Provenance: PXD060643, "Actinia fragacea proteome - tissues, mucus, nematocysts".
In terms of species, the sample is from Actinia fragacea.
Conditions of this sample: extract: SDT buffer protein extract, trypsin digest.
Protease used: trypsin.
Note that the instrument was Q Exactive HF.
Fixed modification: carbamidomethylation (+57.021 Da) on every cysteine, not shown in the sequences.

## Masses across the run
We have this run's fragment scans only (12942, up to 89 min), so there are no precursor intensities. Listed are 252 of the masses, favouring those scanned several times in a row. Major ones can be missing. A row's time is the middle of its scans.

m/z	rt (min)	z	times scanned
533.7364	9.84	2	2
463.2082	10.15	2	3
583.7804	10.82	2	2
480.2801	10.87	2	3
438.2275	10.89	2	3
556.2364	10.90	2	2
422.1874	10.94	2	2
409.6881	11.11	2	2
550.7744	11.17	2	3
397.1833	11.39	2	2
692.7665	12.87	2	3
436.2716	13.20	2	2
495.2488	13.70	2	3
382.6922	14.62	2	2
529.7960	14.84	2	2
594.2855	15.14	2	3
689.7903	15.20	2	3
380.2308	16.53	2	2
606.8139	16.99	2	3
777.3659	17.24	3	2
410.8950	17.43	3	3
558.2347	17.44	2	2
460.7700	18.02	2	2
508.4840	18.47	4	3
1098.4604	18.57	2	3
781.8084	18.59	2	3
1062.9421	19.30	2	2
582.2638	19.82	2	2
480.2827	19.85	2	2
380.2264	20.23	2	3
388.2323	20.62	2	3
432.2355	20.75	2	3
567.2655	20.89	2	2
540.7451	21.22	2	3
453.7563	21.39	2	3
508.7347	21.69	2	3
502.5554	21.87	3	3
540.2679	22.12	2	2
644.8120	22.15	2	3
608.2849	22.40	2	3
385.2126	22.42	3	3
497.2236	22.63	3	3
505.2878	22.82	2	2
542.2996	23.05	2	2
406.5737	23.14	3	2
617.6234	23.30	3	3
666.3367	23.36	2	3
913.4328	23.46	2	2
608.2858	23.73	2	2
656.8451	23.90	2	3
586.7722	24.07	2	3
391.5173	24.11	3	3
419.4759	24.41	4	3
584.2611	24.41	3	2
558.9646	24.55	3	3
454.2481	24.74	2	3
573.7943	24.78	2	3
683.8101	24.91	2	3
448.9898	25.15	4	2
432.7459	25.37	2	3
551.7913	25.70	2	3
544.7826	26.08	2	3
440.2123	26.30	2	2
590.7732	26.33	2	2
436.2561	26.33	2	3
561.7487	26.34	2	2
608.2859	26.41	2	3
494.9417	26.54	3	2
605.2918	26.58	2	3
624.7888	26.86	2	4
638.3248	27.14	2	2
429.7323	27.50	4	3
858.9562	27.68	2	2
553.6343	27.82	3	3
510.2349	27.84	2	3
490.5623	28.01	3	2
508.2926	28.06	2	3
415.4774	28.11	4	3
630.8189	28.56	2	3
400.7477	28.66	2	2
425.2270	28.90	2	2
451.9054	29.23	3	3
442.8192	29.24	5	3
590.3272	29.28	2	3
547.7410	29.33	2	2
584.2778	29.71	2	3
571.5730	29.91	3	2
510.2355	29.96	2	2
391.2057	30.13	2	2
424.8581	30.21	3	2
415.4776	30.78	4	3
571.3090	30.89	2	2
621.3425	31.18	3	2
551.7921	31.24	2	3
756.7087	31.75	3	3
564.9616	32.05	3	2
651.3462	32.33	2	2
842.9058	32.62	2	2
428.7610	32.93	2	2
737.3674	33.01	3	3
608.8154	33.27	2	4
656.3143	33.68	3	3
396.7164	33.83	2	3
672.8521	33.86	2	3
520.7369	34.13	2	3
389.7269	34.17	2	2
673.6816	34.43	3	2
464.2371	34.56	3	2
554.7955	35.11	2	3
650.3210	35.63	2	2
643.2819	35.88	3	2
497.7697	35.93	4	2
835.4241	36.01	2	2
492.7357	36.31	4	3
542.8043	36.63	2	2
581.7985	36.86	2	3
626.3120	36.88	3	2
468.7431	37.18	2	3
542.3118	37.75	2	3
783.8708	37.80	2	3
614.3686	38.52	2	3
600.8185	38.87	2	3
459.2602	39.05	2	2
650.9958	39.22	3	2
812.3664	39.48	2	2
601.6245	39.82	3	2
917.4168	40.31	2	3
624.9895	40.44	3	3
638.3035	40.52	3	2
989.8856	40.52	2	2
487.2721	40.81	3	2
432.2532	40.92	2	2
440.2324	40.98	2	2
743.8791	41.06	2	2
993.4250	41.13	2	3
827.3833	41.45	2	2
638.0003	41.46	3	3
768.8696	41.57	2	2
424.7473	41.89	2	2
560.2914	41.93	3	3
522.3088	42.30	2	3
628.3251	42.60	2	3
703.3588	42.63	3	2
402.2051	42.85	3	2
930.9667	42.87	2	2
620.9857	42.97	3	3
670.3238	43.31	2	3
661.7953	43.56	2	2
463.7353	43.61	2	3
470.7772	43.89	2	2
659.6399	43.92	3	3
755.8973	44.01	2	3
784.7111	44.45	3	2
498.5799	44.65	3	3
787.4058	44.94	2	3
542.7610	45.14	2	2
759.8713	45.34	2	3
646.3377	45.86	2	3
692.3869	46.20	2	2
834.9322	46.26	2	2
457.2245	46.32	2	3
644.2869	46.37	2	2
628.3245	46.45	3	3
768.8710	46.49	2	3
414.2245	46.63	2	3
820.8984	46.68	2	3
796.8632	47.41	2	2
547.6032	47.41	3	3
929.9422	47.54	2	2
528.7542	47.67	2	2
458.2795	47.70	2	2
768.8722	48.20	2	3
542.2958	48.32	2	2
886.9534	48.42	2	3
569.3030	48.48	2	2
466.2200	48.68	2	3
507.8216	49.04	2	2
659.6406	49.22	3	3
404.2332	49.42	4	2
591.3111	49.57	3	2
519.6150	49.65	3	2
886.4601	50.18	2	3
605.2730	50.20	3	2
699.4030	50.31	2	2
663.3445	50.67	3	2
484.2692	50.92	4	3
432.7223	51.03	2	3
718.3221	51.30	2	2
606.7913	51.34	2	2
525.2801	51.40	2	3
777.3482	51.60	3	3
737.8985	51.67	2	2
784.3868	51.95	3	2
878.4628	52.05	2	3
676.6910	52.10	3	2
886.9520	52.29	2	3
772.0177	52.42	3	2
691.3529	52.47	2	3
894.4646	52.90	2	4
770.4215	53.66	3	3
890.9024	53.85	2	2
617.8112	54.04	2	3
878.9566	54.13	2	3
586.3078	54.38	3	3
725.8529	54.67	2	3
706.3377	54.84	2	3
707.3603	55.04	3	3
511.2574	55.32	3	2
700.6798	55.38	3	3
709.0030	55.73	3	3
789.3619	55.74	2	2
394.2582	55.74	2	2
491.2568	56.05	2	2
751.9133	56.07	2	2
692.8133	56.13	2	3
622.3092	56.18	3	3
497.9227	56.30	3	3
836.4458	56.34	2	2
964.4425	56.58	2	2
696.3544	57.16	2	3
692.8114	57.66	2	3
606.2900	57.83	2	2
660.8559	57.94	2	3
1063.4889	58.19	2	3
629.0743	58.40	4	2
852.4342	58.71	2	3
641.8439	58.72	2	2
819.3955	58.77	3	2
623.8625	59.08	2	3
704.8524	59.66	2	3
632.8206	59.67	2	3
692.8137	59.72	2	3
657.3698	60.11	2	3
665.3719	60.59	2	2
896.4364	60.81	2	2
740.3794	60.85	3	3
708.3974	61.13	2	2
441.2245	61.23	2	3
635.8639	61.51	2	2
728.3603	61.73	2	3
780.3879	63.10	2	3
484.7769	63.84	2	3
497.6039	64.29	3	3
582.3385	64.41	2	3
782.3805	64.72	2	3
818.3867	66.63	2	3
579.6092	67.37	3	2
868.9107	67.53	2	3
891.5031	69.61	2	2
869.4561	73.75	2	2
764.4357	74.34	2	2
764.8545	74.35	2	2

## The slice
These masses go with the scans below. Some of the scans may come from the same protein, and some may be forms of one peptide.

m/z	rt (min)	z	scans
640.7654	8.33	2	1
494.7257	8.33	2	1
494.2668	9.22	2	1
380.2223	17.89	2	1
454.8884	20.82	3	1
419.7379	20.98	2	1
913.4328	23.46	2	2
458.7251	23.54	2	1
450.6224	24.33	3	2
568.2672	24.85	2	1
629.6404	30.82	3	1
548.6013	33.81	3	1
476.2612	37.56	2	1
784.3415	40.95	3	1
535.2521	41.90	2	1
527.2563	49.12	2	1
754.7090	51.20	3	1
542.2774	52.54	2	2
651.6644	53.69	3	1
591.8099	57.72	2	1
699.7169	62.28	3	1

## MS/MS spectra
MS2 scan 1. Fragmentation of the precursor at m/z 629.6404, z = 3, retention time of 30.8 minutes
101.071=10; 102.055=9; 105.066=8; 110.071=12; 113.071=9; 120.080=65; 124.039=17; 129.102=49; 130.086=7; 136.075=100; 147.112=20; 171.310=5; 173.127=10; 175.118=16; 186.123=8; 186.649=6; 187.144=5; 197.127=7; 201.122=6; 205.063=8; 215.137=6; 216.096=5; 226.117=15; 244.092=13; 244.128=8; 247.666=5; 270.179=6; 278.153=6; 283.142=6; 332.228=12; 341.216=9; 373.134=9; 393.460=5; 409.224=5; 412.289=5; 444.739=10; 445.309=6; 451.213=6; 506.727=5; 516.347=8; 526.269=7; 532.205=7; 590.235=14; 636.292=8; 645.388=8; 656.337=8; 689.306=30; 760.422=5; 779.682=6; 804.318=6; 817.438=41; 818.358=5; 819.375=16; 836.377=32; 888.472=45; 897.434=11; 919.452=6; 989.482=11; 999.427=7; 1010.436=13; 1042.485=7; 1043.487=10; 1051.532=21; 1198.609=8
Call: DKSSGDVFYAGDEAIGKK
Match confidence: 0.99
Peaks accounted for:
101.071=10 n/a; 102.055=9 E immonium; 105.066=8 n/a; 110.071=12 n/a; 113.071=9 n/a; 120.080=65 F immonium; 124.039=17 n/a; 129.102=49 y1-H2O; 130.086=7 y1-NH3; 136.075=100 Y immonium; 147.112=20 y1; 171.310=5 n/a; 173.127=10 n/a; 175.118=16 n/a; 186.123=8 internal-GK; 186.649=6 n/a; 187.144=5 n/a; 197.127=7 n/a; 201.122=6 n/a; 205.063=8 n/a; 215.137=6 n/a; 216.096=5 n/a; 226.117=15 b2-H2O; 244.092=13 internal-AGD; 244.128=8 b2; 247.666=5 n/a; 270.179=6 n/a; 278.153=6 n/a; 283.142=6 n/a; 332.228=12 y3; 341.216=9 n/a; 373.134=9 internal-AGDE; 393.460=5 n/a; 409.224=5 y8++; 412.289=5 n/a; 444.739=10 y9++; 445.309=6 y4; 451.213=6 n/a; 506.727=5 n/a; 516.347=8 y5; 526.269=7 y10++; 532.205=7 n/a; 590.235=14 b6; 636.292=8 n/a; 645.388=8 y6; 656.337=8 n/a; 689.306=30 b7; 760.422=5 y7; 779.682=6 n/a; 804.318=6 n/a; 817.438=41 y8; 818.358=5 b8-H2O; 819.375=16 n/a; 836.377=32 b8; 888.472=45 y9; 897.434=11 n/a; 919.452=6 n/a; 989.482=11 n/a; 999.427=7 b9; 1010.436=13 n/a; 1042.485=7 n/a; 1043.487=10 n/a; 1051.532=21 y10; 1198.609=8 y11

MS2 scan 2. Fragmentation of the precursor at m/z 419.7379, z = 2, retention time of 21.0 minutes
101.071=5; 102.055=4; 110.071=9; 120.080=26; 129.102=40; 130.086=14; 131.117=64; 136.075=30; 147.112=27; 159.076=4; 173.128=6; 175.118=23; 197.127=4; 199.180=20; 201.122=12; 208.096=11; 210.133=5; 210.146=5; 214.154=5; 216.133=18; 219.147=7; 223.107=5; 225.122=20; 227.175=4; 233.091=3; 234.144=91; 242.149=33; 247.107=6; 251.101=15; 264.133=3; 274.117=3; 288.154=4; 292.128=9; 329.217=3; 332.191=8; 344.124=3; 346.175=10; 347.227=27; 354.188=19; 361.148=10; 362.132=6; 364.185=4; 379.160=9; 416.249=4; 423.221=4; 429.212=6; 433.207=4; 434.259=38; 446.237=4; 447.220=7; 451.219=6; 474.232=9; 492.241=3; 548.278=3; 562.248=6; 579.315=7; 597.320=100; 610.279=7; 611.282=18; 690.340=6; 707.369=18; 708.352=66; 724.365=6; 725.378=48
Call: IQYSISK
Match confidence: 0.95
Peaks accounted for:
101.071=5 Q immonium; 102.055=4 n/a; 110.071=9 n/a; 120.080=26 n/a; 129.102=40 y1-H2O; 130.086=14 y1-NH3; 131.117=64 n/a; 136.075=30 Y immonium; 147.112=27 y1; 159.076=4 n/a; 173.128=6 internal-SI-CO; 175.118=23 n/a; 197.127=4 n/a; 199.180=20 n/a; 201.122=12 internal-SI; 208.096=11 n/a; 210.133=5 n/a; 210.146=5 n/a; 214.154=5 a2; 216.133=18 y2-H2O; 219.147=7 n/a; 223.107=5 internal-YS-CO; 225.122=20 b2-NH3; 227.175=4 n/a; 233.091=3 internal-YS-H2O; 234.144=91 y2; 242.149=33 b2; 247.107=6 n/a; 251.101=15 internal-YS; 264.133=3 internal-QY-CO; 274.117=3 n/a; 288.154=4 internal-SIS; 292.128=9 internal-QY; 329.217=3 y3-H2O; 332.191=8 n/a; 344.124=3 n/a; 346.175=10 internal-YSI-H2O; 347.227=27 y3; 354.188=19 y6-H2O++; 361.148=10 internal-QYS-H2O; 362.132=6 n/a; 364.185=4 internal-YSI; 379.160=9 internal-QYS; 416.249=4 y4-H2O; 423.221=4 n/a; 429.212=6 n/a; 433.207=4 n/a; 434.259=38 y4; 446.237=4 n/a; 447.220=7 n/a; 451.219=6 internal-YSIS; 474.232=9 b4-H2O; 492.241=3 b4; 548.278=3 n/a; 562.248=6 n/a; 579.315=7 y5-H2O; 597.320=100 y5; 610.279=7 n/a; 611.282=18 n/a; 690.340=6 n/a; 707.369=18 y6-H2O; 708.352=66 y6-NH3; 724.365=6 n/a; 725.378=48 y6

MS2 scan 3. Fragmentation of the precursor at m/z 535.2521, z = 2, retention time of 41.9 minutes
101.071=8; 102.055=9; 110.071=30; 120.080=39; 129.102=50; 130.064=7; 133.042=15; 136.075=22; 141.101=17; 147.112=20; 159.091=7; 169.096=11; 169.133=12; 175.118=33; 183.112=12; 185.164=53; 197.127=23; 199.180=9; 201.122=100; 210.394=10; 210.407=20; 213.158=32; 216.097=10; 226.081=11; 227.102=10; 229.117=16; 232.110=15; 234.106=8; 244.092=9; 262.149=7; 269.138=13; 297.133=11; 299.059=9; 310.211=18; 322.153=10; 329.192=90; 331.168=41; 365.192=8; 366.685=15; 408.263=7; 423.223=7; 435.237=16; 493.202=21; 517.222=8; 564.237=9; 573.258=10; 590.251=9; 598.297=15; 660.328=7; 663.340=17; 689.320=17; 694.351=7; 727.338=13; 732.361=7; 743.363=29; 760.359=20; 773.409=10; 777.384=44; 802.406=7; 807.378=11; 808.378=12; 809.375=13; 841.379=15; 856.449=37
Call: DLNEYLM[+15.9949]R
Match confidence: 0.99
Peaks accounted for:
101.071=8 n/a; 102.055=9 E immonium; 110.071=30 n/a; 120.080=39 n/a; 129.102=50 n/a; 130.064=7 n/a; 133.042=15 n/a; 136.075=22 Y immonium; 141.101=17 n/a; 147.112=20 n/a; 159.091=7 n/a; 169.096=11 n/a; 169.133=12 n/a; 175.118=33 y1; 183.112=12 n/a; 185.164=53 n/a; 197.127=23 n/a; 199.180=9 n/a; 201.122=100 a2; 210.394=10 n/a; 210.407=20 n/a; 213.158=32 n/a; 216.097=10 n/a; 226.081=11 n/a; 227.102=10 n/a; 229.117=16 b2; 232.110=15 n/a; 234.106=8 n/a; 244.092=9 n/a; 262.149=7 n/a; 269.138=13 n/a; 297.133=11 n/a; 299.059=9 n/a; 310.211=18 n/a; 322.153=10 y2; 329.192=90 n/a; 331.168=41 n/a; 365.192=8 n/a; 366.685=15 n/a; 408.263=7 n/a; 423.223=7 n/a; 435.237=16 y3; 493.202=21 n/a; 517.222=8 n/a; 564.237=9 n/a; 573.258=10 n/a; 590.251=9 n/a; 598.297=15 y4; 660.328=7 n/a; 663.340=17 y5-CH4SO; 689.320=17 n/a; 694.351=7 n/a; 727.338=13 y5; 732.361=7 n/a; 743.363=29 n/a; 760.359=20 n/a; 773.409=10 n/a; 777.384=44 y6-CH4SO; 802.406=7 n/a; 807.378=11 n/a; 808.378=12 n/a; 809.375=13 n/a; 841.379=15 y6; 856.449=37 n/a

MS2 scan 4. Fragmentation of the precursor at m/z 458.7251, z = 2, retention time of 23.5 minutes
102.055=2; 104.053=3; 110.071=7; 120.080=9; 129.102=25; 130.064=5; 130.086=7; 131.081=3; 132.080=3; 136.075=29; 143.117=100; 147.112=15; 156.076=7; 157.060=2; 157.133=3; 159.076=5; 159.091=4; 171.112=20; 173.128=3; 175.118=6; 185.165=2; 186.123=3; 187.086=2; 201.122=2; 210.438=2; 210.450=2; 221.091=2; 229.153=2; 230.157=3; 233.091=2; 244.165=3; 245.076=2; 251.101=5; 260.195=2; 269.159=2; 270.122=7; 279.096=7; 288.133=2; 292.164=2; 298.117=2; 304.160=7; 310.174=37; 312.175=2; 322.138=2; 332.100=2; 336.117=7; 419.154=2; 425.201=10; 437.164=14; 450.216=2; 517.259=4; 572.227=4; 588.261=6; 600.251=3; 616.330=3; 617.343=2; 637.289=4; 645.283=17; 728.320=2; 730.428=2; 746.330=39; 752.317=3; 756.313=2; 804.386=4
Call: GITGYDYK
Match confidence: 0.99
Peaks accounted for:
102.055=2 n/a; 104.053=3 n/a; 110.071=7 n/a; 120.080=9 n/a; 129.102=25 y1-H2O; 130.064=5 n/a; 130.086=7 y1-NH3; 131.081=3 internal-TG-CO; 132.080=3 n/a; 136.075=29 Y immonium; 143.117=100 a2; 147.112=15 y1; 156.076=7 n/a; 157.060=2 n/a; 157.133=3 n/a; 159.076=5 internal-TG; 159.091=4 n/a; 171.112=20 b2; 173.128=3 n/a; 175.118=6 n/a; 185.165=2 n/a; 186.123=3 n/a; 187.086=2 n/a; 201.122=2 n/a; 210.438=2 n/a; 210.450=2 n/a; 221.091=2 internal-GY; 229.153=2 n/a; 230.157=3 n/a; 233.091=2 n/a; 244.165=3 a3; 245.076=2 n/a; 251.101=5 internal-YD-CO; 260.195=2 n/a; 269.159=2 n/a; 270.122=7 n/a; 279.096=7 internal-YD; 288.133=2 n/a; 292.164=2 y2-H2O; 298.117=2 n/a; 304.160=7 n/a; 310.174=37 y2; 312.175=2 n/a; 322.138=2 internal-TGY; 332.100=2 n/a; 336.117=7 internal-GYD; 419.154=2 n/a; 425.201=10 y3; 437.164=14 internal-TGYD; 450.216=2 n/a; 517.259=4 n/a; 572.227=4 n/a; 588.261=6 y4; 600.251=3 n/a; 616.330=3 n/a; 617.343=2 n/a; 637.289=4 n/a; 645.283=17 y5; 728.320=2 y6-H2O; 730.428=2 n/a; 746.330=39 y6; 752.317=3 b7-H2O; 756.313=2 n/a; 804.386=4 n/a

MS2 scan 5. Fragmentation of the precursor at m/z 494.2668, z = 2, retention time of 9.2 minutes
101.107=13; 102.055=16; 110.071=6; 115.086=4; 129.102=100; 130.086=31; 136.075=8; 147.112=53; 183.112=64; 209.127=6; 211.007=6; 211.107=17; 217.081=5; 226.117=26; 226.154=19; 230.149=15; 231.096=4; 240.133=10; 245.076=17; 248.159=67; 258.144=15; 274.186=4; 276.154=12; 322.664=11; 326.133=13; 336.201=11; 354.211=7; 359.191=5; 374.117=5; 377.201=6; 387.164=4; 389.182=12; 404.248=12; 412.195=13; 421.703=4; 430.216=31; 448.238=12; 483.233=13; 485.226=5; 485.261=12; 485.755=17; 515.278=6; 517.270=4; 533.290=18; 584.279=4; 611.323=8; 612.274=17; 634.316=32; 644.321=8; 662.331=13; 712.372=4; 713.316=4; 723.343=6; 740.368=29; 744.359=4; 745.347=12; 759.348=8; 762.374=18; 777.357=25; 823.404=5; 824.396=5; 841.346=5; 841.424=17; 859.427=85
Call: KPQWAQ[+0.9840]TK
Match confidence: 0.99
Peaks accounted for:
101.107=13 a1; 102.055=16 n/a; 110.071=6 n/a; 115.086=4 n/a; 129.102=100 y1-H2O; 130.086=31 y1-NH3; 136.075=8 n/a; 147.112=53 y1; 183.112=64 n/a; 209.127=6 b2-NH3; 211.007=6 n/a; 211.107=17 n/a; 217.081=5 n/a; 226.117=26 internal-PQ; 226.154=19 b2; 230.149=15 y2-H2O; 231.096=4 internal-Q[+0.9840]T; 240.133=10 n/a; 245.076=17 n/a; 248.159=67 y2; 258.144=15 n/a; 274.186=4 n/a; 276.154=12 n/a; 322.664=11 n/a; 326.133=13 n/a; 336.201=11 b3-H2O; 354.211=7 b3; 359.191=5 y3-H2O; 374.117=5 n/a; 377.201=6 y3; 387.164=4 internal-WAQ[+0.9840]; 389.182=12 n/a; 404.248=12 n/a; 412.195=13 internal-PQW; 421.703=4 y7-NH3++; 430.216=31 y7++; 448.238=12 y4; 483.233=13 internal-PQWA; 485.226=5 n/a; 485.261=12 prec-H2O++; 485.755=17 prec-NH3++; 515.278=6 n/a; 517.270=4 n/a; 533.290=18 n/a; 584.279=4 n/a; 611.323=8 b5; 612.274=17 internal-PQWAQ[+0.9840]; 634.316=32 y5; 644.321=8 n/a; 662.331=13 n/a; 712.372=4 a6; 713.316=4 n/a; 723.343=6 b6-NH3; 740.368=29 b6; 744.359=4 y6-H2O; 745.347=12 y6-NH3; 759.348=8 n/a; 762.374=18 y6; 777.357=25 n/a; 823.404=5 b7-H2O; 824.396=5 b7-NH3; 841.346=5 n/a; 841.424=17 b7; 859.427=85 y7

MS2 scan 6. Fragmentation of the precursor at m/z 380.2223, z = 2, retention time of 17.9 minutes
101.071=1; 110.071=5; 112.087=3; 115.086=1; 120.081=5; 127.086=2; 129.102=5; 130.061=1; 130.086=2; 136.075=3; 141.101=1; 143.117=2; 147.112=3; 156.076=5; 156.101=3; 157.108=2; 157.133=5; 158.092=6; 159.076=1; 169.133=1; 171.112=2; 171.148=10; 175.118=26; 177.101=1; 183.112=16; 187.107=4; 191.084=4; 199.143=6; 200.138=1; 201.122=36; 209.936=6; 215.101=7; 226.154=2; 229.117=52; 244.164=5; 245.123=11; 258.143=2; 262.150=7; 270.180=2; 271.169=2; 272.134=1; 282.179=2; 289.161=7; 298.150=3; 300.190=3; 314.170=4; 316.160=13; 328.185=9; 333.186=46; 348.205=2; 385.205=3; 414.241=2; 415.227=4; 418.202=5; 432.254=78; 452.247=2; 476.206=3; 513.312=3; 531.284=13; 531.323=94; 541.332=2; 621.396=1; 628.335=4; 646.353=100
Call: IDVVASR
Match confidence: 0.99
Peaks accounted for:
101.071=1 n/a; 110.071=5 n/a; 112.087=3 R-NH3 immonium; 115.086=1 n/a; 120.081=5 n/a; 127.086=2 n/a; 129.102=5 n/a; 130.061=1 n/a; 130.086=2 n/a; 136.075=3 n/a; 141.101=1 n/a; 143.117=2 internal-VA-CO; 147.112=3 n/a; 156.076=5 n/a; 156.101=3 n/a; 157.108=2 y1-H2O; 157.133=5 n/a; 158.092=6 y1-NH3; 159.076=1 internal-AS; 169.133=1 n/a; 171.112=2 internal-VA; 171.148=10 internal-VV-CO; 175.118=26 y1; 177.101=1 n/a; 183.112=16 n/a; 187.107=4 internal-DV-CO; 191.084=4 n/a; 199.143=6 internal-VV; 200.138=1 n/a; 201.122=36 a2; 209.936=6 n/a; 215.101=7 internal-DV; 226.154=2 n/a; 229.117=52 b2; 244.164=5 n/a; 245.123=11 y2-NH3; 258.143=2 internal-VAS; 262.150=7 y2; 270.180=2 internal-VVA; 271.169=2 n/a; 272.134=1 n/a; 282.179=2 n/a; 289.161=7 n/a; 298.150=3 n/a; 300.190=3 a3; 314.170=4 internal-DVV; 316.160=13 y3-NH3; 328.185=9 b3; 333.186=46 y3; 348.205=2 n/a; 385.205=3 internal-DVVA; 414.241=2 y4-H2O; 415.227=4 y4-NH3; 418.202=5 n/a; 432.254=78 y4; 452.247=2 n/a; 476.206=3 n/a; 513.312=3 y5-H2O; 531.284=13 n/a; 531.323=94 y5; 541.332=2 n/a; 621.396=1 n/a; 628.335=4 y6-H2O; 646.353=100 y6

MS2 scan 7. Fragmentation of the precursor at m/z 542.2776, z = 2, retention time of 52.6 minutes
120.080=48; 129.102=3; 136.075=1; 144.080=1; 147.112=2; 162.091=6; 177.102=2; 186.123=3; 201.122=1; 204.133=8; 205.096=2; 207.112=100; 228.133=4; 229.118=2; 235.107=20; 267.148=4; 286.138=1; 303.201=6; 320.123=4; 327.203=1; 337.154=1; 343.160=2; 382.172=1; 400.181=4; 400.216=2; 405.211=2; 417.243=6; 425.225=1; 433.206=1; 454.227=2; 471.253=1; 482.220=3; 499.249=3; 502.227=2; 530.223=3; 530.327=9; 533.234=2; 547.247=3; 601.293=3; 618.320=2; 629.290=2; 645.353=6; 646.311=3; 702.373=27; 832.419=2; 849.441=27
Call: SFFGDLNVGK
Match confidence: 0.99
Peaks accounted for:
120.080=48 F immonium; 129.102=3 y1-H2O; 136.075=1 n/a; 144.080=1 n/a; 147.112=2 y1; 162.091=6 n/a; 177.102=2 internal-FG-CO; 186.123=3 y2-H2O; 201.122=1 internal-DL-CO; 204.133=8 y2; 205.096=2 internal-FG; 207.112=100 a2; 228.133=4 internal-LN; 229.118=2 internal-DL; 235.107=20 b2; 267.148=4 n/a; 286.138=1 internal-GDL; 303.201=6 y3; 320.123=4 internal-FGD; 327.203=1 internal-LNV; 337.154=1 n/a; 343.160=2 internal-DLN; 382.172=1 b3; 400.181=4 internal-GDLN; 400.216=2 y4-NH3; 405.211=2 n/a; 417.243=6 y4; 425.225=1 y8++; 433.206=1 internal-FGDL; 454.227=2 n/a; 471.253=1 n/a; 482.220=3 n/a; 499.249=3 n/a; 502.227=2 n/a; 530.223=3 n/a; 530.327=9 y5; 533.234=2 n/a; 547.247=3 n/a; 601.293=3 n/a; 618.320=2 n/a; 629.290=2 n/a; 645.353=6 y6; 646.311=3 n/a; 702.373=27 y7; 832.419=2 y8-NH3; 849.441=27 y8

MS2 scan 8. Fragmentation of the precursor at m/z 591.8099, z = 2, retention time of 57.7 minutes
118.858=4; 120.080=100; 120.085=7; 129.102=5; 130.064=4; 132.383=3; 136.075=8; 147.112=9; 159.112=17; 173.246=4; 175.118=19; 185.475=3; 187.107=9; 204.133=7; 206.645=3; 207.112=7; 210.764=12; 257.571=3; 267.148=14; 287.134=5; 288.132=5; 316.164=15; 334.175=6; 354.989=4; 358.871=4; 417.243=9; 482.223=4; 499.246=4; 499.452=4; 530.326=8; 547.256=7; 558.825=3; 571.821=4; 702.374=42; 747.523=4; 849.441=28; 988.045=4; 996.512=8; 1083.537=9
Relative to scan 7, this peptide measures about 99.06 Da heavier. The peaks in common include scan 7's y1, y2, y4, y5, y7 and y8. Moved by the same mass: that scan's b2 to 334.175 (b3 here).
Call: VSFFGDLNVGK
Match confidence: 0.99
Peaks accounted for:
118.858=4 n/a; 120.080=100 F immonium; 120.085=7 n/a; 129.102=5 y1-H2O; 130.064=4 n/a; 132.383=3 n/a; 136.075=8 n/a; 147.112=9 y1; 159.112=17 a2; 173.246=4 n/a; 175.118=19 n/a; 185.475=3 n/a; 187.107=9 b2; 204.133=7 y2; 206.645=3 n/a; 207.112=7 n/a; 210.764=12 n/a; 257.571=3 n/a; 267.148=14 n/a; 287.134=5 n/a; 288.132=5 n/a; 316.164=15 b3-H2O; 334.175=6 b3; 354.989=4 n/a; 358.871=4 n/a; 417.243=9 y4; 482.223=4 n/a; 499.246=4 n/a; 499.452=4 n/a; 530.326=8 y5; 547.256=7 n/a; 558.825=3 n/a; 571.821=4 n/a; 702.374=42 y7; 747.523=4 n/a; 849.441=28 y8; 988.045=4 n/a; 996.512=8 y9; 1083.537=9 y10

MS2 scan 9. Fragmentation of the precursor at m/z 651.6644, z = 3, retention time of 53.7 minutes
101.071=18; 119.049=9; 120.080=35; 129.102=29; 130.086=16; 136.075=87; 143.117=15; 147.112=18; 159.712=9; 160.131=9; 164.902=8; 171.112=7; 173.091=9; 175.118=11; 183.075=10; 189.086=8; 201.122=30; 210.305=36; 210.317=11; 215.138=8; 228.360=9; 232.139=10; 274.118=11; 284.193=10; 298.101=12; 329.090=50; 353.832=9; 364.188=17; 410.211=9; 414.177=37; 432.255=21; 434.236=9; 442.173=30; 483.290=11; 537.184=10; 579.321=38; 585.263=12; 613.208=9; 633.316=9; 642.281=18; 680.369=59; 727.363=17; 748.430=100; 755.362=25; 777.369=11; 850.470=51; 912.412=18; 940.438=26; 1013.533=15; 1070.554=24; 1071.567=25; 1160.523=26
Call: TDRPDGLQGYGLTFTVGR
Match confidence: 0.99
Peaks accounted for:
101.071=18 Q immonium; 119.049=9 n/a; 120.080=35 F immonium; 129.102=29 n/a; 130.086=16 n/a; 136.075=87 Y immonium; 143.117=15 internal-GL-CO; 147.112=18 n/a; 159.712=9 n/a; 160.131=9 n/a; 164.902=8 n/a; 171.112=7 internal-GL; 173.091=9 n/a; 175.118=11 y1; 183.075=10 n/a; 189.086=8 a2; 201.122=30 internal-TV; 210.305=36 n/a; 210.317=11 n/a; 215.138=8 internal-LT; 228.360=9 n/a; 232.139=10 y2; 274.118=11 n/a; 284.193=10 n/a; 298.101=12 n/a; 329.090=50 n/a; 353.832=9 n/a; 364.188=17 n/a; 410.211=9 n/a; 414.177=37 n/a; 432.255=21 y4; 434.236=9 n/a; 442.173=30 n/a; 483.290=11 n/a; 537.184=10 n/a; 579.321=38 y5; 585.263=12 b5; 613.208=9 n/a; 633.316=9 n/a; 642.281=18 b6; 680.369=59 y6; 727.363=17 a7; 748.430=100 n/a; 755.362=25 b7; 777.369=11 n/a; 850.470=51 y8; 912.412=18 n/a; 940.438=26 b9; 1013.533=15 y9; 1070.554=24 y10; 1071.567=25 y10 13C; 1160.523=26 b11

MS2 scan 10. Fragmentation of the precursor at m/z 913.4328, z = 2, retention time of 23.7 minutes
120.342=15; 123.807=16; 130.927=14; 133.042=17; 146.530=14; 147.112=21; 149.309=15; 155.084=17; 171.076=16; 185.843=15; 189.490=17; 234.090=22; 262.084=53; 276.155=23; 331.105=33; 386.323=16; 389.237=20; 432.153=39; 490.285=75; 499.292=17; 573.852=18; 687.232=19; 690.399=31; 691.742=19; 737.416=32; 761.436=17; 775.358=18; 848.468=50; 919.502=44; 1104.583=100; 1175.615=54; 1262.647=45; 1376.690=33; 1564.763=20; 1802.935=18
Call: CTSTNSAGQASATVTIEK
Match confidence: 0.99
Peaks accounted for:
120.342=15 n/a; 123.807=16 n/a; 130.927=14 n/a; 133.042=17 a1; 146.530=14 n/a; 147.112=21 y1; 149.309=15 n/a; 155.084=17 n/a; 171.076=16 n/a; 185.843=15 n/a; 189.490=17 n/a; 234.090=22 a2; 262.084=53 b2; 276.155=23 y2; 331.105=33 b3-H2O; 386.323=16 n/a; 389.237=20 y3; 432.153=39 b4-H2O; 490.285=75 y4; 499.292=17 n/a; 573.852=18 n/a; 687.232=19 n/a; 690.399=31 y6; 691.742=19 n/a; 737.416=32 n/a; 761.436=17 y7; 775.358=18 n/a; 848.468=50 y8; 919.502=44 y9; 1104.583=100 y11; 1175.615=54 y12; 1262.647=45 y13; 1376.690=33 y14; 1564.763=20 y16; 1802.935=18 n/a

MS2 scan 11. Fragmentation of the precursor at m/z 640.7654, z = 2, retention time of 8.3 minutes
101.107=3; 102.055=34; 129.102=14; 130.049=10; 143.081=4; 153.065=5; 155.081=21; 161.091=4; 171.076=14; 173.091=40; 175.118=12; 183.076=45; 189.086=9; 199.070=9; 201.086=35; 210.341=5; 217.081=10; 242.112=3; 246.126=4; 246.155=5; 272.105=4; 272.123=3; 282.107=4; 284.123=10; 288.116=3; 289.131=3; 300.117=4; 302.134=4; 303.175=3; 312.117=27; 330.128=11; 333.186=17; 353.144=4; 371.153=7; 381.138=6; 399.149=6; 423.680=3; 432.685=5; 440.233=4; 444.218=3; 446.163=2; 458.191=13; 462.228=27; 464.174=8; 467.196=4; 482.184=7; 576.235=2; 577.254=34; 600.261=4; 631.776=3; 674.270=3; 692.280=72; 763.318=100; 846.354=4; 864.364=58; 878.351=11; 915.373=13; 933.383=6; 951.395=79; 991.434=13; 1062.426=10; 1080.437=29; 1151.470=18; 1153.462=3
Call: EAESTADDESAR
Match confidence: 0.99
Peaks accounted for:
101.107=3 n/a; 102.055=34 a1; 129.102=14 n/a; 130.049=10 n/a; 143.081=4 n/a; 153.065=5 n/a; 155.081=21 n/a; 161.091=4 internal-ST-CO; 171.076=14 internal-ST-H2O; 173.091=40 a2; 175.118=12 y1; 183.076=45 b2-H2O; 189.086=9 internal-ST; 199.070=9 internal-ES-H2O; 201.086=35 b2; 210.341=5 n/a; 217.081=10 internal-ES; 242.112=3 n/a; 246.126=4 n/a; 246.155=5 y2; 272.105=4 n/a; 272.123=3 n/a; 282.107=4 n/a; 284.123=10 n/a; 288.116=3 internal-AES; 289.131=3 n/a; 300.117=4 n/a; 302.134=4 a3; 303.175=3 n/a; 312.117=27 b3-H2O; 330.128=11 b3; 333.186=17 y3; 353.144=4 n/a; 371.153=7 n/a; 381.138=6 n/a; 399.149=6 b4-H2O; 423.680=3 y8-H2O++; 432.685=5 y8++; 440.233=4 n/a; 444.218=3 y4-H2O; 446.163=2 n/a; 458.191=13 n/a; 462.228=27 y4; 464.174=8 n/a; 467.196=4 y9-H2O++; 482.184=7 n/a; 576.235=2 y11++; 577.254=34 y5; 600.261=4 n/a; 631.776=3 n/a; 674.270=3 y6-H2O; 692.280=72 y6; 763.318=100 y7; 846.354=4 y8-H2O; 864.364=58 y8; 878.351=11 n/a; 915.373=13 n/a; 933.383=6 y9-H2O; 951.395=79 y9; 991.434=13 n/a; 1062.426=10 y10-H2O; 1080.437=29 y10; 1151.470=18 y11; 1153.462=3 n/a

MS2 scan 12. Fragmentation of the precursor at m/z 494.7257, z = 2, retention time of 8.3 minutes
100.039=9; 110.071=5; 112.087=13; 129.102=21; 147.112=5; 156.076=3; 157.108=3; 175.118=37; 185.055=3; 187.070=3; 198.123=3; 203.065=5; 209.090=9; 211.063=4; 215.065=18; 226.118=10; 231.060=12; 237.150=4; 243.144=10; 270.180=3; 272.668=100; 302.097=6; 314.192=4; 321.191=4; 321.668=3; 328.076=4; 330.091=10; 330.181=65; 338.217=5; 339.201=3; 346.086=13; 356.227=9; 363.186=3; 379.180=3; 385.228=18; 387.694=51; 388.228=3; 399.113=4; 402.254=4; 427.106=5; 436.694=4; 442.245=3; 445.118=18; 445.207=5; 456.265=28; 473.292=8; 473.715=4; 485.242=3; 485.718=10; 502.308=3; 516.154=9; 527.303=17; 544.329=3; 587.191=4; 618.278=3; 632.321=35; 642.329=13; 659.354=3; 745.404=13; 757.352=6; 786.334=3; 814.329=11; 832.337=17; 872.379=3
Call: [+42.0106]-GDDDAAARR
Match confidence: 0.99
Peaks accounted for:
100.039=9 b1; 110.071=5 n/a; 112.087=13 R-NH3 immonium; 129.102=21 n/a; 147.112=5 n/a; 156.076=3 n/a; 157.108=3 y1-H2O; 175.118=37 y1; 185.055=3 n/a; 187.070=3 a2; 198.123=3 n/a; 203.065=5 internal-DD-CO; 209.090=9 n/a; 211.063=4 n/a; 215.065=18 b2; 226.118=10 n/a; 231.060=12 internal-DD; 237.150=4 y4++; 243.144=10 n/a; 270.180=3 n/a; 272.668=100 y5++; 302.097=6 a3; 314.192=4 y2-NH3; 321.191=4 n/a; 321.668=3 y6-NH3++; 328.076=4 n/a; 330.091=10 b3; 330.181=65 y6++; 338.217=5 n/a; 339.201=3 n/a; 346.086=13 internal-DDD; 356.227=9 n/a; 363.186=3 n/a; 379.180=3 y7-NH3++; 385.228=18 y3-NH3; 387.694=51 y7++; 388.228=3 n/a; 399.113=4 n/a; 402.254=4 y3; 427.106=5 b4-H2O; 436.694=4 y8-NH3++; 442.245=3 n/a; 445.118=18 b4; 445.207=5 y8++; 456.265=28 y4-NH3; 473.292=8 y4; 473.715=4 n/a; 485.242=3 n/a; 485.718=10 prec-H2O++; 502.308=3 n/a; 516.154=9 b5; 527.303=17 y5-NH3; 544.329=3 y5; 587.191=4 b6; 618.278=3 n/a; 632.321=35 n/a; 642.329=13 y6-NH3; 659.354=3 y6; 745.404=13 n/a; 757.352=6 y7-NH3; 786.334=3 a8; 814.329=11 b8; 832.337=17 n/a; 872.379=3 y8-NH3

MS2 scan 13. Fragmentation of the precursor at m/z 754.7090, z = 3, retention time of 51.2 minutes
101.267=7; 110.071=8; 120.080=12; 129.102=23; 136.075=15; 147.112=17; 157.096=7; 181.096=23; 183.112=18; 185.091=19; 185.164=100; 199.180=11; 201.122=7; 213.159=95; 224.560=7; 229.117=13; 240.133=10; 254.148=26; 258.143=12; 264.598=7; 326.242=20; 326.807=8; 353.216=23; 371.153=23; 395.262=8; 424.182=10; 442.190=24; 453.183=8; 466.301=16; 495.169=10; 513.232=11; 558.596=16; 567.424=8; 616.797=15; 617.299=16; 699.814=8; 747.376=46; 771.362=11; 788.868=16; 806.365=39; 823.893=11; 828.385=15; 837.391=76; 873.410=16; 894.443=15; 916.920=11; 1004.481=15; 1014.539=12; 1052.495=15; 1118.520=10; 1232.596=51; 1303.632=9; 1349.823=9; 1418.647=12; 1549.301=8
Call: no peptide assigned

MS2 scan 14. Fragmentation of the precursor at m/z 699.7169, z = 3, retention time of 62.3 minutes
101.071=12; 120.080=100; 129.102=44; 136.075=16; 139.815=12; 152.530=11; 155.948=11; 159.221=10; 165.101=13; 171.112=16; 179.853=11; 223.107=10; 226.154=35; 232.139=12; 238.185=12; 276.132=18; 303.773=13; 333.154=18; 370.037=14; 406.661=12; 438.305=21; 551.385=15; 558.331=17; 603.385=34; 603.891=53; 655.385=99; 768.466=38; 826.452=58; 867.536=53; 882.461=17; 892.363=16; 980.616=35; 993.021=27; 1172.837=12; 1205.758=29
Call: LGFQSEDDPKIVLPNIVGR
Match confidence: 0.99
Peaks accounted for:
101.071=12 Q immonium; 120.080=100 F immonium; 129.102=44 n/a; 136.075=16 n/a; 139.815=12 n/a; 152.530=11 n/a; 155.948=11 n/a; 159.221=10 n/a; 165.101=13 n/a; 171.112=16 b2; 179.853=11 n/a; 223.107=10 n/a; 226.154=35 internal-PK; 232.139=12 y2; 238.185=12 n/a; 276.132=18 internal-FQ; 303.773=13 n/a; 333.154=18 internal-GFQ; 370.037=14 n/a; 406.661=12 n/a; 438.305=21 internal-PKIV; 551.385=15 internal-PKIVL; 558.331=17 y5; 603.385=34 y11++; 603.891=53 n/a; 655.385=99 y6; 768.466=38 y7; 826.452=58 y15++; 867.536=53 y8; 882.461=17 n/a; 892.363=16 b8; 980.616=35 y9; 993.021=27 n/a; 1172.837=12 n/a; 1205.758=29 y11

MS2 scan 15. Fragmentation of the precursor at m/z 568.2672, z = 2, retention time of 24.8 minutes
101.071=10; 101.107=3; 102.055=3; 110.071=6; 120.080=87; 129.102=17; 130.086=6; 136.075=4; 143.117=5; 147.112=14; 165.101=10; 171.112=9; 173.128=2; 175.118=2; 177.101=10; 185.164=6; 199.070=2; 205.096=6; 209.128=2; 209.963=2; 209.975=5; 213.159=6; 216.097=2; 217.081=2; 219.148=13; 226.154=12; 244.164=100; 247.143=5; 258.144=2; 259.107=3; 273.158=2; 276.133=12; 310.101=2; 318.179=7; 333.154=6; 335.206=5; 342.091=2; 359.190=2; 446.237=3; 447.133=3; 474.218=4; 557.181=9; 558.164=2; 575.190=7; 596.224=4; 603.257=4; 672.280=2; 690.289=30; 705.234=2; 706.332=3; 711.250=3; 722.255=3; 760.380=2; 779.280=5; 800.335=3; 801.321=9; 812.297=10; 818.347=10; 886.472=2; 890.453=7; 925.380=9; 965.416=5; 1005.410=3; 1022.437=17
Call: LGFQSEDDPK
Match confidence: 0.99
Peaks accounted for:
101.071=10 Q immonium; 101.107=3 K immonium; 102.055=3 E immonium; 110.071=6 n/a; 120.080=87 F immonium; 129.102=17 y1-H2O; 130.086=6 y1-NH3; 136.075=4 n/a; 143.117=5 a2; 147.112=14 y1; 165.101=10 n/a; 171.112=9 b2; 173.128=2 n/a; 175.118=2 n/a; 177.101=10 internal-GF-CO; 185.164=6 n/a; 199.070=2 internal-SE-H2O; 205.096=6 internal-GF; 209.128=2 n/a; 209.963=2 n/a; 209.975=5 n/a; 213.159=6 n/a; 216.097=2 internal-QS; 217.081=2 internal-SE; 219.148=13 n/a; 226.154=12 y2-H2O; 244.164=100 y2; 247.143=5 n/a; 258.144=2 n/a; 259.107=3 n/a; 273.158=2 n/a; 276.133=12 internal-FQ; 310.101=2 n/a; 318.179=7 b3; 333.154=6 internal-GFQ; 335.206=5 n/a; 342.091=2 n/a; 359.190=2 y3; 446.237=3 b4; 447.133=3 internal-SEDD; 474.218=4 y4; 557.181=9 n/a; 558.164=2 n/a; 575.190=7 n/a; 596.224=4 n/a; 603.257=4 y5; 672.280=2 y6-H2O; 690.289=30 y6; 705.234=2 n/a; 706.332=3 n/a; 711.250=3 n/a; 722.255=3 n/a; 760.380=2 n/a; 779.280=5 n/a; 800.335=3 y7-H2O; 801.321=9 y7-NH3; 812.297=10 n/a; 818.347=10 y7; 886.472=2 n/a; 890.453=7 n/a; 925.380=9 n/a; 965.416=5 y8; 1005.410=3 y9-NH3; 1022.437=17 y9

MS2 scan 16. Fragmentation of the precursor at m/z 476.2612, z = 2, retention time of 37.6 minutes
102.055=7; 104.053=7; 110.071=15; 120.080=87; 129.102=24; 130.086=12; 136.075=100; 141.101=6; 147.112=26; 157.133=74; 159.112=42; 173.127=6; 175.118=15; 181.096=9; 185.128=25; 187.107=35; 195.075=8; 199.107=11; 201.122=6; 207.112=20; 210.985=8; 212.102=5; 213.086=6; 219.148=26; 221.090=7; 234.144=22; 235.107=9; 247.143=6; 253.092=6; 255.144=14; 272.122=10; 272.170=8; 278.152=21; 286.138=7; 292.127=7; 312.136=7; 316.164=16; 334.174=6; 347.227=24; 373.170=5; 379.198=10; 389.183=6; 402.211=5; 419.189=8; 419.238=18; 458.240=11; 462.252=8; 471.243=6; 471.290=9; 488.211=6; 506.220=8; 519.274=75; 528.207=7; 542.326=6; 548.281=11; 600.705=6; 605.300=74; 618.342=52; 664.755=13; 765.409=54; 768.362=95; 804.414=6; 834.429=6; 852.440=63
Call: VSFVGDLSK
Match confidence: 0.99
Peaks accounted for:
102.055=7 n/a; 104.053=7 n/a; 110.071=15 n/a; 120.080=87 F immonium; 129.102=24 y1-H2O; 130.086=12 y1-NH3; 136.075=100 n/a; 141.101=6 n/a; 147.112=26 y1; 157.133=74 n/a; 159.112=42 a2; 173.127=6 internal-LS-CO; 175.118=15 n/a; 181.096=9 n/a; 185.128=25 n/a; 187.107=35 b2; 195.075=8 n/a; 199.107=11 n/a; 201.122=6 internal-LS; 207.112=20 internal-SF-CO; 210.985=8 n/a; 212.102=5 n/a; 213.086=6 n/a; 219.148=26 internal-FV-CO; 221.090=7 n/a; 234.144=22 y2; 235.107=9 internal-SF; 247.143=6 internal-FV; 253.092=6 n/a; 255.144=14 n/a; 272.122=10 internal-VGD; 272.170=8 n/a; 278.152=21 n/a; 286.138=7 internal-GDL; 292.127=7 n/a; 312.136=7 n/a; 316.164=16 b3-H2O; 334.174=6 b3; 347.227=24 y3; 373.170=5 internal-GDLS; 379.198=10 n/a; 389.183=6 n/a; 402.211=5 n/a; 419.189=8 internal-FVGD; 419.238=18 n/a; 458.240=11 n/a; 462.252=8 y4; 471.243=6 n/a; 471.290=9 n/a; 488.211=6 n/a; 506.220=8 n/a; 519.274=75 y5; 528.207=7 n/a; 542.326=6 n/a; 548.281=11 n/a; 600.705=6 n/a; 605.300=74 n/a; 618.342=52 y6; 664.755=13 n/a; 765.409=54 y7; 768.362=95 n/a; 804.414=6 n/a; 834.429=6 y8-H2O; 852.440=63 y8

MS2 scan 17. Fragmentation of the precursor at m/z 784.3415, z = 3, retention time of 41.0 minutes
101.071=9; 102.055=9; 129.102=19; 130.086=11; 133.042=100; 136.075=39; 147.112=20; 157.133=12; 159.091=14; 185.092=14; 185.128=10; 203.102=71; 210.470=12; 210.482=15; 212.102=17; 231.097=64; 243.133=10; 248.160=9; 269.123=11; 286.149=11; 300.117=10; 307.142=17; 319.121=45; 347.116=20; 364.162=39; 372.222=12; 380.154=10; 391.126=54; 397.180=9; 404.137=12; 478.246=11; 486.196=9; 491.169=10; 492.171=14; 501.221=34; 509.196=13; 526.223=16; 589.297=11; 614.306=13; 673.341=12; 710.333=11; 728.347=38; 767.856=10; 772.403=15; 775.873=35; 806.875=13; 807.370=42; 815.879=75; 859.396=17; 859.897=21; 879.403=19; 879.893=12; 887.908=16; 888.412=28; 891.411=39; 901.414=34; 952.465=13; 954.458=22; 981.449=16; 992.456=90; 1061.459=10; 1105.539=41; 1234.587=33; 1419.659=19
Call: TECWGSPNGQEITYNLHGCK
Match confidence: 0.99
Peaks accounted for:
101.071=9 Q immonium; 102.055=9 E immonium; 129.102=19 y1-H2O; 130.086=11 y1-NH3; 133.042=100 C(cam) immonium; 136.075=39 Y immonium; 147.112=20 y1; 157.133=12 n/a; 159.091=14 W immonium; 185.092=14 internal-SP; 185.128=10 n/a; 203.102=71 a2; 210.470=12 n/a; 210.482=15 n/a; 212.102=17 internal-PN; 231.097=64 b2; 243.133=10 internal-EI; 248.160=9 n/a; 269.123=11 internal-PNG; 286.149=11 n/a; 300.117=10 n/a; 307.142=17 y2; 319.121=45 internal-CW-CO; 347.116=20 internal-CW; 364.162=39 y3; 372.222=12 n/a; 380.154=10 n/a; 391.126=54 b3; 397.180=9 internal-PNGQ; 404.137=12 internal-CWG; 478.246=11 n/a; 486.196=9 n/a; 491.169=10 internal-CWGS; 492.171=14 n/a; 501.221=34 y4; 509.196=13 n/a; 526.223=16 internal-PNGQE; 589.297=11 n/a; 614.306=13 y5; 673.341=12 n/a; 710.333=11 y12++; 728.347=38 y6; 767.856=10 n/a; 772.403=15 n/a; 775.873=35 n/a; 806.875=13 y14-H2O++; 807.370=42 y14-NH3++; 815.879=75 y14++; 859.396=17 y15++; 859.897=21 y15++ 13C; 879.403=19 y16-NH3++; 879.893=12 n/a; 887.908=16 y16++; 888.412=28 y16++ 13C; 891.411=39 y7; 901.414=34 n/a; 952.465=13 n/a; 954.458=22 n/a; 981.449=16 n/a; 992.456=90 y8; 1061.459=10 n/a; 1105.539=41 y9; 1234.587=33 y10; 1419.659=19 y12

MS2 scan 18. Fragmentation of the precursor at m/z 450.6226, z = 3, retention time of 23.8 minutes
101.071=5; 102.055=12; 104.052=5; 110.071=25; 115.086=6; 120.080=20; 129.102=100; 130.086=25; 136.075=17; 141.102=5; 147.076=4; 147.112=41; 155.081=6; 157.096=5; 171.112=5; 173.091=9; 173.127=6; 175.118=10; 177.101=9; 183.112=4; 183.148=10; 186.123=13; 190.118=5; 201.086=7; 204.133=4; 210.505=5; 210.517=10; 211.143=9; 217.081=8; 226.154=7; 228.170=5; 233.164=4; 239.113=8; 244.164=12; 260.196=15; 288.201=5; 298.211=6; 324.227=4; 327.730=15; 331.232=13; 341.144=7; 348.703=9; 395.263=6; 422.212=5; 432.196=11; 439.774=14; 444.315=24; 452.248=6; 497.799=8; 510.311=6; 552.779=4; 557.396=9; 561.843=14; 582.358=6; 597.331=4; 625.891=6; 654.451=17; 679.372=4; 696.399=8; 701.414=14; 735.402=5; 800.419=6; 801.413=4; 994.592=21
Call: VKKPENPLIAIK
Match confidence: 0.99
Peaks accounted for:
101.071=5 n/a; 102.055=12 E immonium; 104.052=5 n/a; 110.071=25 n/a; 115.086=6 n/a; 120.080=20 n/a; 129.102=100 y1-H2O; 130.086=25 y1-NH3; 136.075=17 n/a; 141.102=5 n/a; 147.076=4 n/a; 147.112=41 y1; 155.081=6 n/a; 157.096=5 n/a; 171.112=5 n/a; 173.091=9 n/a; 173.127=6 n/a; 175.118=10 n/a; 177.101=9 n/a; 183.112=4 n/a; 183.148=10 n/a; 186.123=13 n/a; 190.118=5 n/a; 201.086=7 n/a; 204.133=4 n/a; 210.505=5 n/a; 210.517=10 n/a; 211.143=9 b2-NH3; 217.081=8 n/a; 226.154=7 n/a; 228.170=5 b2; 233.164=4 n/a; 239.113=8 n/a; 244.164=12 n/a; 260.196=15 y2; 288.201=5 n/a; 298.211=6 internal-LIA; 324.227=4 internal-PLI; 327.730=15 y6++; 331.232=13 y3; 341.144=7 internal-PEN; 348.703=9 b6++; 395.263=6 internal-PLIA; 422.212=5 n/a; 432.196=11 n/a; 439.774=14 n/a; 444.315=24 y4; 452.248=6 n/a; 497.799=8 y9++; 510.311=6 b9++; 552.779=4 n/a; 557.396=9 y5; 561.843=14 y10++; 582.358=6 b5; 597.331=4 n/a; 625.891=6 y11++; 654.451=17 y6; 679.372=4 b6-NH3; 696.399=8 b6; 701.414=14 n/a; 735.402=5 n/a; 800.419=6 n/a; 801.413=4 n/a; 994.592=21 y9

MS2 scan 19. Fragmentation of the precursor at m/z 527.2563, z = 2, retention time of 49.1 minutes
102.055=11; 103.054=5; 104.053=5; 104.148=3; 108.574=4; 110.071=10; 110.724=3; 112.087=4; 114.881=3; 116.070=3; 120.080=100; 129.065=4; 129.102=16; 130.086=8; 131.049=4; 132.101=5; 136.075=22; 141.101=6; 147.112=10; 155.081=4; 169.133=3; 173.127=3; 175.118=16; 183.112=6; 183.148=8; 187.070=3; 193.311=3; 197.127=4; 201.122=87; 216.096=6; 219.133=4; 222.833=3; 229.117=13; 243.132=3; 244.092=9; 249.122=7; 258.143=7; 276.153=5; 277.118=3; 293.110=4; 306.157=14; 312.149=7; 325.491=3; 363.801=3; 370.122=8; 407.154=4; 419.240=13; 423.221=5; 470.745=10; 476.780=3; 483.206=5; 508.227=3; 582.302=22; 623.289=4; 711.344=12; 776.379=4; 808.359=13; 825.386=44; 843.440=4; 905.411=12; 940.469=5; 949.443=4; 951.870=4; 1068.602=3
Compared with scan 3, the neutral mass is about 15.99 Da lighter. Recurring here: that scan's b2 and y1. Shifted by that mass: scan 3's y2 to 306.157, y3 to 419.240, y4 to 582.302, y5 to 711.344, y6 to 825.386.
Call: DLNEYLMR
Match confidence: 0.99
Peaks accounted for:
102.055=11 E immonium; 103.054=5 n/a; 104.053=5 M immonium; 104.148=3 n/a; 108.574=4 n/a; 110.071=10 n/a; 110.724=3 n/a; 112.087=4 R-NH3 immonium; 114.881=3 n/a; 116.070=3 n/a; 120.080=100 n/a; 129.065=4 n/a; 129.102=16 n/a; 130.086=8 n/a; 131.049=4 n/a; 132.101=5 n/a; 136.075=22 Y immonium; 141.101=6 n/a; 147.112=10 n/a; 155.081=4 n/a; 169.133=3 n/a; 173.127=3 n/a; 175.118=16 y1; 183.112=6 n/a; 183.148=8 n/a; 187.070=3 n/a; 193.311=3 n/a; 197.127=4 n/a; 201.122=87 a2; 216.096=6 internal-NE-CO; 219.133=4 n/a; 222.833=3 n/a; 229.117=13 b2; 243.132=3 n/a; 244.092=9 internal-NE; 249.122=7 n/a; 258.143=7 n/a; 276.153=5 n/a; 277.118=3 n/a; 293.110=4 internal-EY; 306.157=14 y2; 312.149=7 n/a; 325.491=3 n/a; 363.801=3 n/a; 370.122=8 n/a; 407.154=4 internal-NEY; 419.240=13 y3; 423.221=5 n/a; 470.745=10 n/a; 476.780=3 n/a; 483.206=5 n/a; 508.227=3 n/a; 582.302=22 y4; 623.289=4 n/a; 711.344=12 y5; 776.379=4 n/a; 808.359=13 y6-NH3; 825.386=44 y6; 843.440=4 n/a; 905.411=12 n/a; 940.469=5 n/a; 949.443=4 n/a; 951.870=4 n/a; 1068.602=3 n/a

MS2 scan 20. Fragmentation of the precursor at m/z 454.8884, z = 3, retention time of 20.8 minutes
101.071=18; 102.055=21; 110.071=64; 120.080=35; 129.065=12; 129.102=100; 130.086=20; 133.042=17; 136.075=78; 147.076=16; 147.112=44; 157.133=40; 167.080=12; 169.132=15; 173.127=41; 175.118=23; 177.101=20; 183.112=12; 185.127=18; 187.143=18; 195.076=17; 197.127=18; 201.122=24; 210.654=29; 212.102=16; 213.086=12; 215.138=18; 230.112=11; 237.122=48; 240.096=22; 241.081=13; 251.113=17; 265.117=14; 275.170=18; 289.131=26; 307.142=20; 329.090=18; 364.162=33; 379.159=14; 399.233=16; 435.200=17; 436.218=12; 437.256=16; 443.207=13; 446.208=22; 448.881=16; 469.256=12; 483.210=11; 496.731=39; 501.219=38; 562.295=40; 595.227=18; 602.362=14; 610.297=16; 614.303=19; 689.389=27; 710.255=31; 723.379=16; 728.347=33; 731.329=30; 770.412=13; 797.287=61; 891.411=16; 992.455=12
Relative to scan 17, this peptide measures about 988.36 Da lighter. Recurring here: that scan's y1, y2, y3, y4, y5, y6, y7 and y8.
Call: QEITYNLHGCK
Match confidence: 0.99
Peaks accounted for:
101.071=18 a1; 102.055=21 E immonium; 110.071=64 H immonium; 120.080=35 n/a; 129.065=12 n/a; 129.102=100 y1-H2O; 130.086=20 y1-NH3; 133.042=17 C(cam) immonium; 136.075=78 Y immonium; 147.076=16 n/a; 147.112=44 y1; 157.133=40 n/a; 167.080=12 n/a; 169.132=15 n/a; 173.127=41 n/a; 175.118=23 n/a; 177.101=20 n/a; 183.112=12 n/a; 185.127=18 n/a; 187.143=18 n/a; 195.076=17 n/a; 197.127=18 n/a; 201.122=24 n/a; 210.654=29 n/a; 212.102=16 n/a; 213.086=12 n/a; 215.138=18 n/a; 230.112=11 a2; 237.122=48 n/a; 240.096=22 b2-H2O; 241.081=13 b2-NH3; 251.113=17 y4++; 265.117=14 n/a; 275.170=18 n/a; 289.131=26 y2-H2O; 307.142=20 y2; 329.090=18 n/a; 364.162=33 y3; 379.159=14 internal-TYN; 399.233=16 n/a; 435.200=17 n/a; 436.218=12 n/a; 437.256=16 n/a; 443.207=13 n/a; 446.208=22 y7++; 448.881=16 prec-H2O+++; 469.256=12 n/a; 483.210=11 y4-H2O; 496.731=39 y8++; 501.219=38 y4; 562.295=40 n/a; 595.227=18 n/a; 602.362=14 n/a; 610.297=16 n/a; 614.303=19 y5; 689.389=27 n/a; 710.255=31 n/a; 723.379=16 n/a; 728.347=33 y6; 731.329=30 b6-H2O; 770.412=13 n/a; 797.287=61 n/a; 891.411=16 y7; 992.455=12 y8

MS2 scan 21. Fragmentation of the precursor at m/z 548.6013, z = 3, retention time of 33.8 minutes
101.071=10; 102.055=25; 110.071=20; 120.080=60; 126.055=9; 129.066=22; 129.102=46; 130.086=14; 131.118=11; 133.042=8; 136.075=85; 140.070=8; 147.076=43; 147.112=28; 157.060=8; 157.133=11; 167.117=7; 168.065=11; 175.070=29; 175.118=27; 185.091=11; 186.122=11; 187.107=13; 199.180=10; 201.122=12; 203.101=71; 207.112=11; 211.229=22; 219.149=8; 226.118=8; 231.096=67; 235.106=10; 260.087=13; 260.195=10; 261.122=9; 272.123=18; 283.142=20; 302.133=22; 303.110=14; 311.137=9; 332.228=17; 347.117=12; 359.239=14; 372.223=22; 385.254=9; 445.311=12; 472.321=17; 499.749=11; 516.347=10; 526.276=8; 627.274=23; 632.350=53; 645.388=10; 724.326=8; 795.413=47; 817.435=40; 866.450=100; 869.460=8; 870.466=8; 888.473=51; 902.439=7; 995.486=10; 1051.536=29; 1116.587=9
Relative to scan 1, the neutral mass is about 243.12 Da lighter. The peaks in common include scan 1's y3, y4, y5, y6, y8, y9, y10 and y10++. Shifted by that mass: that scan's b6 to 347.117 (b4 here).
Call: SSGDVFYAGDEAIGKK
Match confidence: 0.99
Peaks accounted for:
101.071=10 n/a; 102.055=25 E immonium; 110.071=20 n/a; 120.080=60 F immonium; 126.055=9 n/a; 129.066=22 n/a; 129.102=46 y1-H2O; 130.086=14 y1-NH3; 131.118=11 n/a; 133.042=8 n/a; 136.075=85 Y immonium; 140.070=8 n/a; 147.076=43 a2; 147.112=28 y1; 157.060=8 b2-H2O; 157.133=11 n/a; 167.117=7 n/a; 168.065=11 n/a; 175.070=29 b2; 175.118=27 n/a; 185.091=11 n/a; 186.122=11 n/a; 187.107=13 n/a; 199.180=10 n/a; 201.122=12 n/a; 203.101=71 n/a; 207.112=11 n/a; 211.229=22 n/a; 219.149=8 n/a; 226.118=8 n/a; 231.096=67 n/a; 235.106=10 n/a; 260.087=13 internal-SGD; 260.195=10 n/a; 261.122=9 n/a; 272.123=18 internal-GDV; 283.142=20 n/a; 302.133=22 n/a; 303.110=14 n/a; 311.137=9 n/a; 332.228=17 y3; 347.117=12 b4; 359.239=14 n/a; 372.223=22 n/a; 385.254=9 n/a; 445.311=12 y4; 472.321=17 n/a; 499.749=11 n/a; 516.347=10 y5; 526.276=8 y10++; 627.274=23 n/a; 632.350=53 n/a; 645.388=10 y6; 724.326=8 n/a; 795.413=47 n/a; 817.435=40 y8; 866.450=100 n/a; 869.460=8 n/a; 870.466=8 y9-H2O; 888.473=51 y9; 902.439=7 n/a; 995.486=10 n/a; 1051.536=29 y10; 1116.587=9 n/a

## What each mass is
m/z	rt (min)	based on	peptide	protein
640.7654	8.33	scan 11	EAESTADDESAR	Zinc finger CCCH domain-containing protein 13-like isoform X3 (A0A6P8JD34)
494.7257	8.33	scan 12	[+42.0106]-GDDDAAARR	Zinc finger CCCH domain-containing protein 13-like isoform X3 (A0A6P8JD34)
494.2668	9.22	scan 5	KPQWAQ[+0.9840]TK	Zinc finger CCCH domain-containing protein 13-like isoform X3 (A0A6P8JD34)
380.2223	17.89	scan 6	IDVVASR	Fasciclin-2-like isoform X1 (A0A6P8ILU3)
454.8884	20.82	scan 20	QEITYNLHGCK	Uncharacterized protein LOC116286621 (A0A6P8GZW3)
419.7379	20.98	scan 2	IQYSISK	Actin-like (A0A6P8IPH7)
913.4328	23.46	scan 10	CTSTNSAGQASATVTIEK	Fasciclin-2-like isoform X1 (A0A6P8ILU3)
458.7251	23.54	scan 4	GITGYDYK	Fasciclin-2-like isoform X1 (A0A6P8ILU3)
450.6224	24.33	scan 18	VKKPENPLIAIK	Zinc finger CCCH domain-containing protein 13-like isoform X3 (A0A6P8JD34)
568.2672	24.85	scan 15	LGFQSEDDPK	Actin-like (A0A6P8IPH7)
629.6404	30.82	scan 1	DKSSGDVFYAGDEAIGKK	Actin-like (A0A6P8IPH7)
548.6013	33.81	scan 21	SSGDVFYAGDEAIGKK	Actin-like (A0A6P8IPH7)
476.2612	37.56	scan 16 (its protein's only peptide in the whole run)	VSFVGDLSK	Uncharacterized protein LOC116308191 (A0A6P8J374) (rests on one peptide)
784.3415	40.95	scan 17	TECWGSPNGQEITYNLHGCK	Uncharacterized protein LOC116286621 (A0A6P8GZW3)
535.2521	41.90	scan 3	DLNEYLM[+15.9949]R	Actin-like (A0A6P8IPH7)
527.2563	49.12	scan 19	DLNEYLMR	Actin-like (A0A6P8IPH7)
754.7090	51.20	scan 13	not assigned	-
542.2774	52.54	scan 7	SFFGDLNVGK	Uncharacterized protein LOC116286621 (A0A6P8GZW3)
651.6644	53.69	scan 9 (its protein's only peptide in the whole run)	TDRPDGLQGYGLTFTVGR	Mitochondrial enolase superfamily member 1 (A0A6P8HXY0) (rests on one peptide)
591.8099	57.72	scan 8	VSFFGDLNVGK	Uncharacterized protein LOC116286621 (A0A6P8GZW3)
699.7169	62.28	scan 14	LGFQSEDDPKIVLPNIVGR	Actin-like (A0A6P8IPH7)

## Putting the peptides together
- Scans 1, 2, 3, 14, 15, 19 and 21: 6 peptides of Actin-like (LOC116303049, A0A6P8IPH7, Actinia tenebrosa). These scans cover residues 15-51, 171-178 and 251-257 of its 350 residues.
- Scans 4, 6 and 10: 3 peptides of Fasciclin-2-like isoform X1 (LOC116302270, A0A6P8ILU3, Actinia tenebrosa). These scans cover residues 63-69, 229-236 and 291-308 of its 831 residues.
- Scans 5, 11, 12 and 18: 4 peptides of Zinc finger CCCH domain-containing protein 13-like isoform X3 (LOC116309075, A0A6P8JD34, Actinia tenebrosa). These scans cover residues 2-10, 25-36, 327-338 and 351-358 of its 414 residues.
- Scans 7, 8, 17 and 20: 4 peptides of Uncharacterized protein LOC116286621 (LOC116286621, A0A6P8GZW3, Actinia tenebrosa). These scans cover residues 95-105 and 202-221 of its 279 residues.